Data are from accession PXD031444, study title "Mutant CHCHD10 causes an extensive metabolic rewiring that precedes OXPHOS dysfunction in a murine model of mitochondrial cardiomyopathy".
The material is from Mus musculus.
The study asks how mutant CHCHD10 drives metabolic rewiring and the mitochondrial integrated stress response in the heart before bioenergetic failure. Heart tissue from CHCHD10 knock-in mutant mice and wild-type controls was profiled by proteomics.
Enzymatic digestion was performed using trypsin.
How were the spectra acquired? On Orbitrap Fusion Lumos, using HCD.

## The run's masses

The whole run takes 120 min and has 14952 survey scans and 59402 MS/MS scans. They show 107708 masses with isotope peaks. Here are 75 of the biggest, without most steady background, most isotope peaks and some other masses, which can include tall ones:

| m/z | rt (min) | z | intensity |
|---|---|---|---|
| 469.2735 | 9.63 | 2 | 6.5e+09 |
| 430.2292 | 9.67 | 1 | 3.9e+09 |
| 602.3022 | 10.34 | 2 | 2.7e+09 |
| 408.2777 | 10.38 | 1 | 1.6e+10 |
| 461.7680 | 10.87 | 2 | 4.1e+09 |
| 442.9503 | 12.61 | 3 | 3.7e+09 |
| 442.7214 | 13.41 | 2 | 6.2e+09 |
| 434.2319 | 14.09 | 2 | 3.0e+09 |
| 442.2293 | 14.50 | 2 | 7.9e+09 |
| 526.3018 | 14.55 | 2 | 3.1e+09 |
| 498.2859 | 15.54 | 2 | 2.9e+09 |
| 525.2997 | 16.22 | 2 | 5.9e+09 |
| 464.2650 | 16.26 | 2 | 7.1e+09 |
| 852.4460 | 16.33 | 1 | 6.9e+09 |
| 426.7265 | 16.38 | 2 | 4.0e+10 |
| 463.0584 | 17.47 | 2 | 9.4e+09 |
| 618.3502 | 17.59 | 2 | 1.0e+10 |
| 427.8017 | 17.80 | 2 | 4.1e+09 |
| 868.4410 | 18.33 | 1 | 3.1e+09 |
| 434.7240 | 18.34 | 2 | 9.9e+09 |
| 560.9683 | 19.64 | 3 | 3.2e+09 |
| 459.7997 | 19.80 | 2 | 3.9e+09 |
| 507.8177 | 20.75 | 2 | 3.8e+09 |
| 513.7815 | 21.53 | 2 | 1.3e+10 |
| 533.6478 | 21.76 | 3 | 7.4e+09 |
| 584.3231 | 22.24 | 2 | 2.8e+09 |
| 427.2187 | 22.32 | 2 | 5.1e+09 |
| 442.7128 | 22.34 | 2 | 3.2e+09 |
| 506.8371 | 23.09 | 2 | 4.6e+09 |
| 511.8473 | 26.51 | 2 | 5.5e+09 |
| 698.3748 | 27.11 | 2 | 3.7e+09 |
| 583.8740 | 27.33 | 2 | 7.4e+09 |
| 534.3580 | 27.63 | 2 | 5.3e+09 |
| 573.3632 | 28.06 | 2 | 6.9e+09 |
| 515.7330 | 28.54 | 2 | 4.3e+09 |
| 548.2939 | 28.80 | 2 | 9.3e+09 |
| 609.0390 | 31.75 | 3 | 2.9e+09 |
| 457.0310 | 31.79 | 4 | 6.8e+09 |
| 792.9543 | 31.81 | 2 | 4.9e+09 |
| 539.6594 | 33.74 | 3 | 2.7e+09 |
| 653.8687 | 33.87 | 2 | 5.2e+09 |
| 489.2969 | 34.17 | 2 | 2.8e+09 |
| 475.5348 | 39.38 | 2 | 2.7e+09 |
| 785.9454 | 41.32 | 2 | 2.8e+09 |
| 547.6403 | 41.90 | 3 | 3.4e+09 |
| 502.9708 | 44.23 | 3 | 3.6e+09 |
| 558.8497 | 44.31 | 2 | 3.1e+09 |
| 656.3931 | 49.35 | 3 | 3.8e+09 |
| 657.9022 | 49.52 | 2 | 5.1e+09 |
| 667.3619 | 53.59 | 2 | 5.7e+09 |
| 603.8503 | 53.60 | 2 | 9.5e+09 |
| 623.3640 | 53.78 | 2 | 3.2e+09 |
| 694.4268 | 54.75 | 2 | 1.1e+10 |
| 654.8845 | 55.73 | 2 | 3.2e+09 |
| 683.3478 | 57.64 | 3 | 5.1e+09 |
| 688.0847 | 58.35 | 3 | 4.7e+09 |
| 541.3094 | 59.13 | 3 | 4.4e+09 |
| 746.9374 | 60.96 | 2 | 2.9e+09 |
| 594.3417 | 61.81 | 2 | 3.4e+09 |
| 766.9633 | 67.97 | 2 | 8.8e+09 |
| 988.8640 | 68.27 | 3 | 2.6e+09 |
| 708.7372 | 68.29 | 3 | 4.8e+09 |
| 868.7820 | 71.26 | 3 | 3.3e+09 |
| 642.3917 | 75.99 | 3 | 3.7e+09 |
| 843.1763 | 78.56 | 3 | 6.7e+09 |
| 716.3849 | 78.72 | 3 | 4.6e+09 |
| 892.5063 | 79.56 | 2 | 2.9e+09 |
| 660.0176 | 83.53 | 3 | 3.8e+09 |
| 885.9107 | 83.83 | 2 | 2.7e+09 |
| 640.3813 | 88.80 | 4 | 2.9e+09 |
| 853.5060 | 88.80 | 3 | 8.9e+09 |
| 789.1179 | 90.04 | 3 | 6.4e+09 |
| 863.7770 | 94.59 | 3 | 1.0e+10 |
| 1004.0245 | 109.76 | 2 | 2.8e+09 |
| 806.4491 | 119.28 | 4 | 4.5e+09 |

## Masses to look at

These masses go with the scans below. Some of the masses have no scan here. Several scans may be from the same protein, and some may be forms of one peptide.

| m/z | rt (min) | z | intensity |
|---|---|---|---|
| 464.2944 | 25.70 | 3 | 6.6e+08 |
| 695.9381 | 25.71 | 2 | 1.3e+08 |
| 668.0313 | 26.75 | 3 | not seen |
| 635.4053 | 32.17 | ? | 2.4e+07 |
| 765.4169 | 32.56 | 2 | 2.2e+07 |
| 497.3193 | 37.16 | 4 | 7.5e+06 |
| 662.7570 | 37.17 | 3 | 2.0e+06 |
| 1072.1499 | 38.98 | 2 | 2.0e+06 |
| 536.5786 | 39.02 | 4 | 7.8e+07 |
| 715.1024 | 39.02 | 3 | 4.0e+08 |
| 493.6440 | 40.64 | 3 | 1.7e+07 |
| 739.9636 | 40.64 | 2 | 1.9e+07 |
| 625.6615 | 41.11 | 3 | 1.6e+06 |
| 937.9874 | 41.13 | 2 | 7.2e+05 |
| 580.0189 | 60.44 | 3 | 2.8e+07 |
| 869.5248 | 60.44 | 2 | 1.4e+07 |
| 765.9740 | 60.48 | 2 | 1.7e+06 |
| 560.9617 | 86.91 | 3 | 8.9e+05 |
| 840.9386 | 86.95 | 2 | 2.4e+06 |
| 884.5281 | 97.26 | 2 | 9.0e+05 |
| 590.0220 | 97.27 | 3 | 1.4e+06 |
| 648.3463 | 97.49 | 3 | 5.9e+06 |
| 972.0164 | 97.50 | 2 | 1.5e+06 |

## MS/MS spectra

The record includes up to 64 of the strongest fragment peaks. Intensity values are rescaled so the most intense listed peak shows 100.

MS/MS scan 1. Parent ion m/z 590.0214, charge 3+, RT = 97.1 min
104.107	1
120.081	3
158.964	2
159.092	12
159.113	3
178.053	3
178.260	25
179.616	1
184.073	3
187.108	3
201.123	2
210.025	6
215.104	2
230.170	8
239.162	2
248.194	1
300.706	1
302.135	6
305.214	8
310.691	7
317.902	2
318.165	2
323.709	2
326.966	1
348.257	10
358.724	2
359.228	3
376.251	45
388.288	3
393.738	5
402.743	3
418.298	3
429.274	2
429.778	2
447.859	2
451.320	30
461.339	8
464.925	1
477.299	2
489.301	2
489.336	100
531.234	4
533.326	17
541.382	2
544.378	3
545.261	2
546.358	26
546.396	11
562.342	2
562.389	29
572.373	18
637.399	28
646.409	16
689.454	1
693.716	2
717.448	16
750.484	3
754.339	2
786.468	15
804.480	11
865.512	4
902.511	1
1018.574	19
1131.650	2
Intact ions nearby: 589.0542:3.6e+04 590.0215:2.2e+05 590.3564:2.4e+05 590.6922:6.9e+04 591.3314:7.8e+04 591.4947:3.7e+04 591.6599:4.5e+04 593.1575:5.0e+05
Peak assignments: 451.32 y1+, 637.40 y2+, 750.48 y3+, 865.51 y4+, 418.30 b1+, 533.33 b2+, 646.41 b3+, 717.45 b4+, 804.48 b5+, 1018.57 b7+, 1131.65 b8+, 310.69 y2-NH3++, 786.47 b5-H2O+, 689.45 a4+, 302.14 SVD internal, 159.09 immonium W, 305.21 cleaved tag
Suggested sequence: [+304.2071]-LDLASVDLWK[+304.2071]
Assignment confidence: 99%

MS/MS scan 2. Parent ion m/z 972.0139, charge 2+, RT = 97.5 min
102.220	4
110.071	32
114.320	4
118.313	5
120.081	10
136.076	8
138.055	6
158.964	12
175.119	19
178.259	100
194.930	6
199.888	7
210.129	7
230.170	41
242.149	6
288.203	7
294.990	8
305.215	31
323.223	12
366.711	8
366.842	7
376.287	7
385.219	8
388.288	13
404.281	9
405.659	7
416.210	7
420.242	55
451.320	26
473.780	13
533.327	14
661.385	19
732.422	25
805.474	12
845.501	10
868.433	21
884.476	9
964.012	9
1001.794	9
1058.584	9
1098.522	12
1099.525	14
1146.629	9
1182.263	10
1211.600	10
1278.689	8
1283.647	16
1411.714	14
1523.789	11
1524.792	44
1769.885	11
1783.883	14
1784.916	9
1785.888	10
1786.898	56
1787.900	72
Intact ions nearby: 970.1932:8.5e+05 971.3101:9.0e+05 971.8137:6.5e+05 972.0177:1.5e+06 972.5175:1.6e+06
Peak assignments: 175.12 y1+, 288.20 y2+, 868.43 y7+, 1098.52 y9+, 1211.60 y10+, 1523.79 y13+, 420.24 b1+, 533.33 b2+, 661.39 b3+, 732.42 b4+, 845.50 b5+, 1146.63 b8+, 385.22 y3-NH3+, 136.08 immonium Y, 305.22 cleaved tag, 1099.53 y9+ isotope
Suggested sequence: [+304.2071]-DLQALTEAMYTNLR
Assignment confidence: 99%

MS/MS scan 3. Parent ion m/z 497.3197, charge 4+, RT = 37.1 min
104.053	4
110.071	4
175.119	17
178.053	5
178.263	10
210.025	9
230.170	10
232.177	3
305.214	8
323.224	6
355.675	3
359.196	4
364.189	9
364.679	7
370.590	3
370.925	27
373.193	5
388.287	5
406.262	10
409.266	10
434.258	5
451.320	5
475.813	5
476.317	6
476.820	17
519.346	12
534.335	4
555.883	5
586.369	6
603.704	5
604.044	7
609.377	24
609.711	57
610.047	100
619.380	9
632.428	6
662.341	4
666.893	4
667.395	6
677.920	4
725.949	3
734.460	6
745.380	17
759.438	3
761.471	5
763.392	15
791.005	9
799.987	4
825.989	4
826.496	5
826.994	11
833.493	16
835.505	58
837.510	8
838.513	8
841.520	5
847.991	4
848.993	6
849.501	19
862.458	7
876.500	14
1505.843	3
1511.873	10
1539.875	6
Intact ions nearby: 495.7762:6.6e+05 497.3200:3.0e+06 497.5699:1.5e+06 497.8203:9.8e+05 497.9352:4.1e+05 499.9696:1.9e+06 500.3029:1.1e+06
Peak assignments: 175.12 y1+, 555.88 y4++, 370.93 y4+++, 409.27 y5+++, 677.92 y6++, 734.46 y7++, 791.01 y8++, 406.26 b1+, 519.35 b2+, 632.43 b3+, 761.47 b4+, 876.50 b5+, 725.95 y7-NH3++, 305.21 cleaved tag
Suggested sequence: [+304.2071]-TIIEDAK[+304.2071]K[+304.2071]R
Assignment confidence: 99%

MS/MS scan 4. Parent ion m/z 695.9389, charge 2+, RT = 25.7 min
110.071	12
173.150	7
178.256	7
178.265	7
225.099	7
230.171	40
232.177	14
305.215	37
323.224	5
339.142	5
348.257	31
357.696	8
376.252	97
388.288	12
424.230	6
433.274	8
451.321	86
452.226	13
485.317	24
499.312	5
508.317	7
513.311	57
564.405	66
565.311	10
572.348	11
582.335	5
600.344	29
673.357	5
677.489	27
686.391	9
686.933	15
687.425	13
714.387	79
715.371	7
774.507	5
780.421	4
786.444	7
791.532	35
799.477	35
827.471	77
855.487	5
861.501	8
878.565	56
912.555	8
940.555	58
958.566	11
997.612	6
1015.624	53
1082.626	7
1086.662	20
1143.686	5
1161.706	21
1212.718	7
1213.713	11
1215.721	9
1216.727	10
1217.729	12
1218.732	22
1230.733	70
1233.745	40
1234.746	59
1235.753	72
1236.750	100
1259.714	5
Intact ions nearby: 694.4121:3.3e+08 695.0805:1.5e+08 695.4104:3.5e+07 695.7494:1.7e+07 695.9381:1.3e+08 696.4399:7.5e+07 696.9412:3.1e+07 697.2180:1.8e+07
Peak assignments: 451.32 y1+, 564.41 y2+, 677.49 y3+, 791.53 y4+, 878.57 y5+, 1015.62 y6+, 508.32 y6++, 376.25 b1+, 513.31 b2+, 600.34 b3+, 714.39 b4+, 357.70 b4++, 827.47 b5+, 940.56 b6+, 774.51 y4-NH3+, 997.61 y6-H2O+, 499.31 y6-H2O++, 582.34 b3-H2O+, 348.26 a1+, 485.32 a2+, 572.35 a3+, 686.39 a4+, 799.48 a5+, 912.56 a6+, 686.93 precursor-H2O++, 687.43 precursor-NH3++, 225.10 HS internal, 339.14 HSN internal, 452.23 HSNI internal, 110.07 immonium H, 305.22 cleaved tag
Suggested sequence: [+304.2071]-AHSNILK[+304.2071]
Assignment confidence: 99%

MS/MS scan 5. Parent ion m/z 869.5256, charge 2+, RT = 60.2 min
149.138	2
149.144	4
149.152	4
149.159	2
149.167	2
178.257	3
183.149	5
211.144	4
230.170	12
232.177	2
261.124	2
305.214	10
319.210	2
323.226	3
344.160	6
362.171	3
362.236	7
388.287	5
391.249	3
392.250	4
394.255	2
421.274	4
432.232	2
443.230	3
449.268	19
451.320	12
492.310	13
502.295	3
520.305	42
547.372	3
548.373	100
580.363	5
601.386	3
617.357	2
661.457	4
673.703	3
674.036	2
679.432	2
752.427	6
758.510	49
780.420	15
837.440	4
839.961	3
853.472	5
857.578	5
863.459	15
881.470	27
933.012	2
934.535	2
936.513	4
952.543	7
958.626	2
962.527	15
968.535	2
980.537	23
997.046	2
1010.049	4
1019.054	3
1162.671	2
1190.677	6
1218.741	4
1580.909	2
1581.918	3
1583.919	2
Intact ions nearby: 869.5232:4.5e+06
Peak assignments: 451.32 y1+, 548.37 y2+, 661.46 y3+, 758.51 y4+, 857.58 y5+, 958.63 y6+, 1218.74 y8+, 362.24 b1+, 449.27 b2+, 520.31 b3+, 617.36 b4+, 780.42 b5+, 881.47 b6+, 980.54 b7+, 1190.68 b9+, 502.30 b3-H2O+, 863.46 b6-H2O+, 962.53 b7-H2O+, 421.27 a2+, 492.31 a3+, 752.43 a5+, 853.47 a6+, 952.54 a7+, 183.15 PL-CO internal, 211.14 PL internal, 261.12 PY internal, 344.16 PYT-H2O internal, 362.17 PYT internal, 305.21 cleaved tag
Suggested sequence: [+304.2071]-GSAPYTVPLPK[+304.2071]
Assignment confidence: 99%

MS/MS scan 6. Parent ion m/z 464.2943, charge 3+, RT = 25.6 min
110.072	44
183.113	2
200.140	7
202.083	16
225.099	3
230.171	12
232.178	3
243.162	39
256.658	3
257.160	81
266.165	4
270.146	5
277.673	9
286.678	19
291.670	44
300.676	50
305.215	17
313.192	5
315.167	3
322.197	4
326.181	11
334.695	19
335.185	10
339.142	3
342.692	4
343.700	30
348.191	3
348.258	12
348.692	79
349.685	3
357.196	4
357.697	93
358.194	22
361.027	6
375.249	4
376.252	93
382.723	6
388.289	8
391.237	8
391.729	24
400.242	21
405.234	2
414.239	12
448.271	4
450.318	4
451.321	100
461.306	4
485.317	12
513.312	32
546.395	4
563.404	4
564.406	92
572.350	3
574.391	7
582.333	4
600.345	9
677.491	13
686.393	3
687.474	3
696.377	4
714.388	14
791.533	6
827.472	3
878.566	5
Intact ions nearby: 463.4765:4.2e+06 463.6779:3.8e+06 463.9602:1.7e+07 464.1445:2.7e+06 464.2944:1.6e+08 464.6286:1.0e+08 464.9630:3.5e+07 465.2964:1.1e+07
Same neutral mass as scan 4, at another charge and at about the same time. Recurring here: that scan's b4+, b4++, b5+, y1+, y2+, y3+, y4+ and y5+.
Peak assignments: 451.32 y1+, 564.41 y2+, 677.49 y3+, 791.53 y4+, 878.57 y5+, 376.25 b1+, 513.31 b2+, 257.16 b2++, 600.35 b3+, 300.68 b3++, 714.39 b4+, 357.70 b4++, 827.47 b5+, 414.24 b5++, 546.40 y2-H2O+, 582.33 b3-H2O+, 291.67 b3-H2O++, 696.38 b4-H2O+, 348.69 b4-H2O++, 405.23 b5-H2O++, 348.26 a1+, 485.32 a2+, 572.35 a3+, 686.39 a4+, 202.08 SN internal, 225.10 HS internal, 315.17 SNI internal, 339.14 HSN internal, 110.07 immonium H, 305.22 cleaved tag
Suggested sequence: [+304.2071]-AHSNILK[+304.2071]
Assignment confidence: 99%

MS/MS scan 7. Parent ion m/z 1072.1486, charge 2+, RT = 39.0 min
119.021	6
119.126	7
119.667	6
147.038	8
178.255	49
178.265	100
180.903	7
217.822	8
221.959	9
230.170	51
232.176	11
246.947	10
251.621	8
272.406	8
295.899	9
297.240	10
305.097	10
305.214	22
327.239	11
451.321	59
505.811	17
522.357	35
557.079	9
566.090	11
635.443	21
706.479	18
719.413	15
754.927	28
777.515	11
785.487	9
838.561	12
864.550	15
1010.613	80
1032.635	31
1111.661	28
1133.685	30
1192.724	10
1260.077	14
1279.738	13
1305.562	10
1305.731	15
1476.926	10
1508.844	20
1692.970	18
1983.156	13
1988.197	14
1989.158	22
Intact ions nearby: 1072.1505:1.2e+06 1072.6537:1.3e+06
Peak assignments: 451.32 y1+, 522.36 y2+, 635.44 y3+, 706.48 y4+, 777.52 y5+, 864.55 y6+, 1032.64 y8+, 1133.69 y9+, 1305.73 y11+, 838.56 b2+, 1010.61 b4+, 1111.66 b5+, 1279.74 b7+, 719.41 b9++, 1508.84 b10+, 754.93 b10++, 1692.97 b12+, 305.21 cleaved tag
Suggested sequence: [+304.2071]-TK[+304.2071]GDTPASAALAK[+304.2071]
Assignment confidence: 99%

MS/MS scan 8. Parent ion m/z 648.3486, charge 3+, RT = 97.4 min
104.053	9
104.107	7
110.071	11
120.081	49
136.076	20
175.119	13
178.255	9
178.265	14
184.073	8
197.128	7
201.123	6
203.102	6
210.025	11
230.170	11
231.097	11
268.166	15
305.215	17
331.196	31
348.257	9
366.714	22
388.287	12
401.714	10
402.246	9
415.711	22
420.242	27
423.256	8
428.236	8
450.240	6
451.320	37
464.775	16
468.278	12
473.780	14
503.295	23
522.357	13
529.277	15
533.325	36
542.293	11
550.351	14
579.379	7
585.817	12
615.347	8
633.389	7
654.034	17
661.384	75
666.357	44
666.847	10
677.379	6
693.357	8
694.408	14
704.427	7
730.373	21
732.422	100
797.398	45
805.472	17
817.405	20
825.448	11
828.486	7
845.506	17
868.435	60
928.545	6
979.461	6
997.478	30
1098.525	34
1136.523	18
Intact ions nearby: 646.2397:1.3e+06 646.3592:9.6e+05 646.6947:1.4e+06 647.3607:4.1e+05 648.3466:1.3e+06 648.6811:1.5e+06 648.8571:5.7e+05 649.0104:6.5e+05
Same neutral mass as scan 2, at another charge and at about the same time. Recurring here: scan 2's b1+, b2+, b3+, b4+, b5+, y1+, y7+ and y9+.
Peak assignments: 175.12 y1+, 402.25 y3+, 503.30 y4+, 666.36 y5+, 797.40 y6+, 868.44 y7+, 997.48 y8+, 1098.53 y9+, 420.24 b1+, 533.33 b2+, 661.38 b3+, 732.42 b4+, 845.51 b5+, 979.46 y8-H2O+, 828.49 b5-NH3+, 928.55 b6-H2O+, 633.39 a3+, 704.43 a4+, 203.10 TE-CO internal, 231.10 TE internal, 104.05 immonium M, 136.08 immonium Y, 305.22 cleaved tag
Suggested sequence: [+304.2071]-DLQALTEAMYTNLR
Assignment confidence: 99%

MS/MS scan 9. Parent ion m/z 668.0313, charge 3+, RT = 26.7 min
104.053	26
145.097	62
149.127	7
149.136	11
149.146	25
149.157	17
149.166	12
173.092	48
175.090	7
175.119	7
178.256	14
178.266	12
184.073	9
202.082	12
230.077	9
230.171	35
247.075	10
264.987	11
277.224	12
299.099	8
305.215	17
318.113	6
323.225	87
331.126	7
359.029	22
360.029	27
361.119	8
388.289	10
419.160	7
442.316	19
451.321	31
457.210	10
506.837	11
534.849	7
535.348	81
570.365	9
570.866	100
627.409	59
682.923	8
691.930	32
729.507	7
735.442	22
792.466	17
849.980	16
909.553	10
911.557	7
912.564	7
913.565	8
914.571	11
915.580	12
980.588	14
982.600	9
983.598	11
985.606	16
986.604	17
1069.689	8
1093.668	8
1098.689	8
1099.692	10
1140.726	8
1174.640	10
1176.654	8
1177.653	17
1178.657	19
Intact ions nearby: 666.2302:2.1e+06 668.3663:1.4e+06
Peak assignments: 451.32 y1+, 442.32 y2++, 506.84 y3++, 1069.69 y4+, 535.35 y4++, 1140.73 y5+, 570.87 y5++, 627.41 y6++, 691.93 y7++, 735.44 y8++, 792.47 y9++, 849.98 y10++, 173.09 b2+, 419.16 b4+, 682.92 y7-H2O++, 145.10 a2+, 184.07 NS-H2O internal, 202.08 NS internal, 230.08 DN internal, 247.08 MD internal, 318.11 AMD internal, 331.13 NSE internal, 361.12 MDN internal, 104.05 immonium M, 305.22 cleaved tag
Suggested sequence: TAMDNSEIAGEK[+304.2071]K[+304.2071]
Assignment confidence: 99%

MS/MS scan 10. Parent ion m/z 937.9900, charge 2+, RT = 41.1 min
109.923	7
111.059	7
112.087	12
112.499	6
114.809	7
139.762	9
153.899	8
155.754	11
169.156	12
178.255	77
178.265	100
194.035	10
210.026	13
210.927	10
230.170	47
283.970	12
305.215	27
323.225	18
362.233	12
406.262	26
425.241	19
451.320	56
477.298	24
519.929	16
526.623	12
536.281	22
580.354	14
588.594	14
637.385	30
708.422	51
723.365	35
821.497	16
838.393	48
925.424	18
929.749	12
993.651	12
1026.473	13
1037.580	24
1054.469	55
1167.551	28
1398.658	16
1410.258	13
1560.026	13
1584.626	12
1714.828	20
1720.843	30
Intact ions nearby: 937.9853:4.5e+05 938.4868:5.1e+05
Peak assignments: 451.32 y1+, 637.39 y3+, 708.42 y4+, 821.50 y5+, 1037.58 y7+, 406.26 b1+, 477.30 b2+, 723.37 b4+, 838.39 b5+, 925.42 b6+, 1054.47 b7+, 1167.55 b8+, 1026.47 a7+, 305.22 cleaved tag
Suggested sequence: [+304.2071]-TAMDN[+0.9840]SEIAGEK[+304.2071]
Assignment confidence: 99%

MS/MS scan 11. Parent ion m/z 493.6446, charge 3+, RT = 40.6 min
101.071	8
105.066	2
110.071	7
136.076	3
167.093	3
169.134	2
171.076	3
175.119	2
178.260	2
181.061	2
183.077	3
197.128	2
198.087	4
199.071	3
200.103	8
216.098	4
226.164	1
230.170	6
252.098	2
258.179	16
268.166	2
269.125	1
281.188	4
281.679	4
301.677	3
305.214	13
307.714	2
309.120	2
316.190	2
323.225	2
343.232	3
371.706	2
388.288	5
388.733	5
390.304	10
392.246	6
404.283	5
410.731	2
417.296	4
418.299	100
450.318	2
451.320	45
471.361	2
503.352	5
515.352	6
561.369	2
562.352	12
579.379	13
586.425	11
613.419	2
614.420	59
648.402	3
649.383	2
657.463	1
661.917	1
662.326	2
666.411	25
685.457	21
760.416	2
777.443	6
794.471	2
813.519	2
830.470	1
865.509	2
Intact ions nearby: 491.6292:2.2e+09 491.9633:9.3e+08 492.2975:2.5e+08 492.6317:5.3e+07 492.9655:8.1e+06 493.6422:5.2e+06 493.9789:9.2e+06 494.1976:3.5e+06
Peak assignments: 451.32 y1+, 226.16 y1++, 579.38 y2+, 666.41 y3+, 794.47 y4+, 865.51 y5+, 418.30 b1+, 515.35 b2+, 614.42 b3+, 685.46 b4+, 813.52 b5+, 561.37 y2-H2O+, 562.35 y2-NH3+, 281.68 y2-NH3++, 648.40 y3-H2O+, 649.38 y3-NH3+, 777.44 y4-NH3+, 388.73 y4-H2O++, 390.30 a1+, 586.43 a3+, 657.46 a4+, 169.13 PV-CO internal, 197.13 PV internal, 198.09 QS-H2O internal, 200.10 AQ internal, 216.10 QS internal, 268.17 PVA internal, 101.07 immonium Q, 305.21 cleaved tag
Suggested sequence: [+304.2071]-LPVAQSQK[+304.2071]
Assignment confidence: 99%

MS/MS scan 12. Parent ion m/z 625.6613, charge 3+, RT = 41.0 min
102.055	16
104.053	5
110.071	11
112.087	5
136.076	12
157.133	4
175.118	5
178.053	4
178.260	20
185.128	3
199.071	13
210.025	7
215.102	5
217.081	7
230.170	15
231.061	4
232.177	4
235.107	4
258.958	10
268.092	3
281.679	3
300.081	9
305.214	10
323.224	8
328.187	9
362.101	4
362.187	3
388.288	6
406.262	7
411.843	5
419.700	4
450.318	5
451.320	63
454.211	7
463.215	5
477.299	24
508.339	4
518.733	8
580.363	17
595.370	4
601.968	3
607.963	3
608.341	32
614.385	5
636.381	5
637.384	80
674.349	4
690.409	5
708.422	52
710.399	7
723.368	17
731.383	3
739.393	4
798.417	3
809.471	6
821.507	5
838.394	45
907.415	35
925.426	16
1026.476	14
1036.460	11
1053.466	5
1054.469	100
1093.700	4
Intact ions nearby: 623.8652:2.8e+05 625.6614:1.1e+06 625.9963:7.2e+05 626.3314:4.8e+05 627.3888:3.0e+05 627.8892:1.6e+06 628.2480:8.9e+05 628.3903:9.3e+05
The same neutral mass as scan 10, in a different charge state and at about the same time. Recurring here: that scan's b4+, b5+, b6+, b7+, y1+, y3+, y4+ and y5+.
Peak assignments: 451.32 y1+, 580.36 y2+, 637.38 y3+, 708.42 y4+, 821.51 y5+, 406.26 b1+, 477.30 b2+, 608.34 b3+, 723.37 b4+, 838.39 b5+, 925.43 b6+, 1054.47 b7+, 281.68 y2-H2O++, 690.41 y4-H2O+, 907.42 b6-H2O+, 1036.46 b7-H2O+, 1026.48 a7+, 157.13 IA-CO internal, 185.13 IA internal, 199.07 SE-H2O internal, 217.08 SE internal, 231.06 DN[+0.9840] internal, 362.10 MDN[+0.9840] internal, 102.06 immonium E, 104.05 immonium M, 305.21 cleaved tag
Suggested sequence: [+304.2071]-TAMDN[+0.9840]SEIAGEK[+304.2071]
Assignment confidence: 99%

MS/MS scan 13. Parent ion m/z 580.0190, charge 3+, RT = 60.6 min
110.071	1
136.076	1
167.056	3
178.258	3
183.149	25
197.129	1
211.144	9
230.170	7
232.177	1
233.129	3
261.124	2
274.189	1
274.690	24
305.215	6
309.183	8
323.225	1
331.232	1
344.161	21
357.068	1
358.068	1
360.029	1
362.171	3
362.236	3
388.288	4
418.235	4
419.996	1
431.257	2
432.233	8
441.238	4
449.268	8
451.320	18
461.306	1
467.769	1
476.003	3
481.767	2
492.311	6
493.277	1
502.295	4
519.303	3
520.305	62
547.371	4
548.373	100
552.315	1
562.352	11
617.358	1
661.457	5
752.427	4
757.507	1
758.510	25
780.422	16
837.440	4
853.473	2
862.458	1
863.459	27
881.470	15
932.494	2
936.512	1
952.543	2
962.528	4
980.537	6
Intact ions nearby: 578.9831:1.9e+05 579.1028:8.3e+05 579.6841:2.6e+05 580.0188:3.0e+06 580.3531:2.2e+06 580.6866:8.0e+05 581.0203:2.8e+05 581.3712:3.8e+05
The same neutral mass as scan 5, in a different charge state and at about the same time. Shared peaks include that scan's b4+, b5+, b6+, b7+, y1+, y2+, y3+ and y4+.
Peak assignments: 451.32 y1+, 548.37 y2+, 274.69 y2++, 661.46 y3+, 331.23 y3++, 758.51 y4+, 362.24 b1+, 449.27 b2+, 520.31 b3+, 617.36 b4+, 780.42 b5+, 881.47 b6+, 980.54 b7+, 431.26 b2-H2O+, 502.30 b3-H2O+, 863.46 b6-H2O+, 962.53 b7-H2O+, 492.31 a3+, 752.43 a5+, 853.47 a6+, 952.54 a7+, 183.15 PL-CO internal, 197.13 VP internal, 211.14 PL internal, 233.13 PY-CO internal, 261.12 PY internal, 344.16 PYT-H2O internal, 362.17 PYT internal, 136.08 immonium Y, 305.22 cleaved tag
Suggested sequence: [+304.2071]-GSAPYTVPLPK[+304.2071]
Assignment confidence: 99%

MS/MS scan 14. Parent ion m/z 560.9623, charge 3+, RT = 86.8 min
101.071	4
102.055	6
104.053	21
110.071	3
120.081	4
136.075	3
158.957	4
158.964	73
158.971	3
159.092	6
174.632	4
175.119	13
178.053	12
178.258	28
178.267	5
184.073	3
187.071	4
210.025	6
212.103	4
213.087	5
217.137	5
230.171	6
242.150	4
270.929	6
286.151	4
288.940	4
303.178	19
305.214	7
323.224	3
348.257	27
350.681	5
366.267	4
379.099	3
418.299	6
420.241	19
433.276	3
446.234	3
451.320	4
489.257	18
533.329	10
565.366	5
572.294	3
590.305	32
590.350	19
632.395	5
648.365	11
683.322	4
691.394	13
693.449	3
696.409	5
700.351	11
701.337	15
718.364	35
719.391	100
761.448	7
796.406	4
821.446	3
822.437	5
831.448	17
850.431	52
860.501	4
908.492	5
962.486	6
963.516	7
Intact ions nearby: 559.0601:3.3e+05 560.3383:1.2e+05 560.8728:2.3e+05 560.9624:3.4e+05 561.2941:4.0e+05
Peak assignments: 175.12 y1+, 303.18 y3+, 489.26 y4+, 590.31 y5+, 718.36 y6+, 831.45 y7+, 962.49 y8+, 420.24 b1+, 533.33 b2+, 590.35 b3+, 719.39 b4+, 850.43 b5+, 963.52 b6+, 286.15 y3-NH3+, 572.29 y5-H2O+, 700.35 y6-H2O+, 701.34 y6-NH3+, 350.68 y6-H2O++, 691.39 a4+, 822.44 a5+, 187.07 GE internal, 242.15 LQ internal, 101.07 immonium Q, 102.06 immonium E, 104.05 immonium M, 159.09 immonium W, 305.21 cleaved tag
Suggested sequence: [+304.2071]-DLGEMLQTWGAR
Assignment confidence: 99%

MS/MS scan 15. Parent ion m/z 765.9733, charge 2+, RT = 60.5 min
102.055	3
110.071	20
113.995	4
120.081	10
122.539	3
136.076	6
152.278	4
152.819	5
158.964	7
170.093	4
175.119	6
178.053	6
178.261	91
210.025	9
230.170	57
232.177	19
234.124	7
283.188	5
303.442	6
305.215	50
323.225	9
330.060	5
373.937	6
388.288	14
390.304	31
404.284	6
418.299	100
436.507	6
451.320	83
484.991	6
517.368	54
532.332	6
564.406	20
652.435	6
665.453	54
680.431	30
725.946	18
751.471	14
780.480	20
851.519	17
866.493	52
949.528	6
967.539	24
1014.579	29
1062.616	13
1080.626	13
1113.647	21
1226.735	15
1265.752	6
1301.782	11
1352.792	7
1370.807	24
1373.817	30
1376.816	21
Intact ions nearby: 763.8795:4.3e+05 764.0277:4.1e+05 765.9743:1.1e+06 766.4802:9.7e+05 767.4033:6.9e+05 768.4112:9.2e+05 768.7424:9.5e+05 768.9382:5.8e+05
Peak assignments: 451.32 y1+, 564.41 y2+, 665.45 y3+, 780.48 y4+, 851.52 y5+, 1014.58 y6+, 1113.65 y7+, 418.30 b1+, 517.37 b2+, 680.43 b3+, 751.47 b4+, 866.49 b5+, 967.54 b6+, 1080.63 b7+, 949.53 b6-H2O+, 1062.62 b7-H2O+, 390.30 a1+, 652.44 a3+, 136.08 immonium Y, 305.22 cleaved tag
Suggested sequence: [+304.2071]-LVYADTIK[+304.2071]
Assignment confidence: 99%

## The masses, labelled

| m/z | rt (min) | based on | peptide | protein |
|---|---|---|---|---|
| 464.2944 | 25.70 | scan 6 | [+304.2071]-AHSNILK[+304.2071] | Immt |
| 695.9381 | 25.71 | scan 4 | [+304.2071]-AHSNILK[+304.2071] | Immt |
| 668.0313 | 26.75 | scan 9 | TAMDNSEIAGEK[+304.2071]K[+304.2071] | Immt |
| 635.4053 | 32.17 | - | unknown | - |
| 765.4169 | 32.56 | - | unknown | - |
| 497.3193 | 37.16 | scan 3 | [+304.2071]-TIIEDAK[+304.2071]K[+304.2071]R | Immt |
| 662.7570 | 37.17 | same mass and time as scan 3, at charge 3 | [+304.2071]-TIIEDAK[+304.2071]K[+304.2071]R | Immt |
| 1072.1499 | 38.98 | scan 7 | [+304.2071]-TK[+304.2071]GDTPASAALAK[+304.2071] | a variant or close relative of Immt |
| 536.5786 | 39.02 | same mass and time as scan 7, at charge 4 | [+304.2071]-TK[+304.2071]GDTPASAALAK[+304.2071] | a variant or close relative of Immt |
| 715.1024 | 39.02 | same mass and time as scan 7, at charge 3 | [+304.2071]-TK[+304.2071]GDTPASAALAK[+304.2071] | a variant or close relative of Immt |
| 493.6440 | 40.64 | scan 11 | [+304.2071]-LPVAQSQK[+304.2071] | Immt |
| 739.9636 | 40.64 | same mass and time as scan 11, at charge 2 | [+304.2071]-LPVAQSQK[+304.2071] | Immt |
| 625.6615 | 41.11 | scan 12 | [+304.2071]-TAMDN[+0.9840]SEIAGEK[+304.2071] | Immt |
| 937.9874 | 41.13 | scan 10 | [+304.2071]-TAMDN[+0.9840]SEIAGEK[+304.2071] | Immt |
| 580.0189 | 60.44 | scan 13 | [+304.2071]-GSAPYTVPLPK[+304.2071] | Immt |
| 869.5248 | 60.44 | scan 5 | [+304.2071]-GSAPYTVPLPK[+304.2071] | Immt |
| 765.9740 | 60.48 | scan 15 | [+304.2071]-LVYADTIK[+304.2071] | Acot11 |
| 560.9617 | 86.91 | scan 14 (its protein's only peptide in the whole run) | [+304.2071]-DLGEMLQTWGAR | Ccdc22 (rests on one peptide) |
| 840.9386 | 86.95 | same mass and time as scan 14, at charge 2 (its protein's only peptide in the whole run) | [+304.2071]-DLGEMLQTWGAR | Ccdc22 (rests on one peptide) |
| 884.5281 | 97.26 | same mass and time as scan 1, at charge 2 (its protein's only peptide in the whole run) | [+304.2071]-LDLASVDLWK[+304.2071] | Cdnf (rests on one peptide) |
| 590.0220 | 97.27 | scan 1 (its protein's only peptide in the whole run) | [+304.2071]-LDLASVDLWK[+304.2071] | Cdnf (rests on one peptide) |
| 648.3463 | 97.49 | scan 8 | [+304.2071]-DLQALTEAMYTNLR | Ptgis |
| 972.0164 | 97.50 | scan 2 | [+304.2071]-DLQALTEAMYTNLR | Ptgis |

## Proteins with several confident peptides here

- Scans 3, 4, 5, 6, 7, 9, 10, 11, 12 and 13: 7 peptides of MICOS complex subunit Mic60 (Immt, Q8CAQ8) or of its close relatives.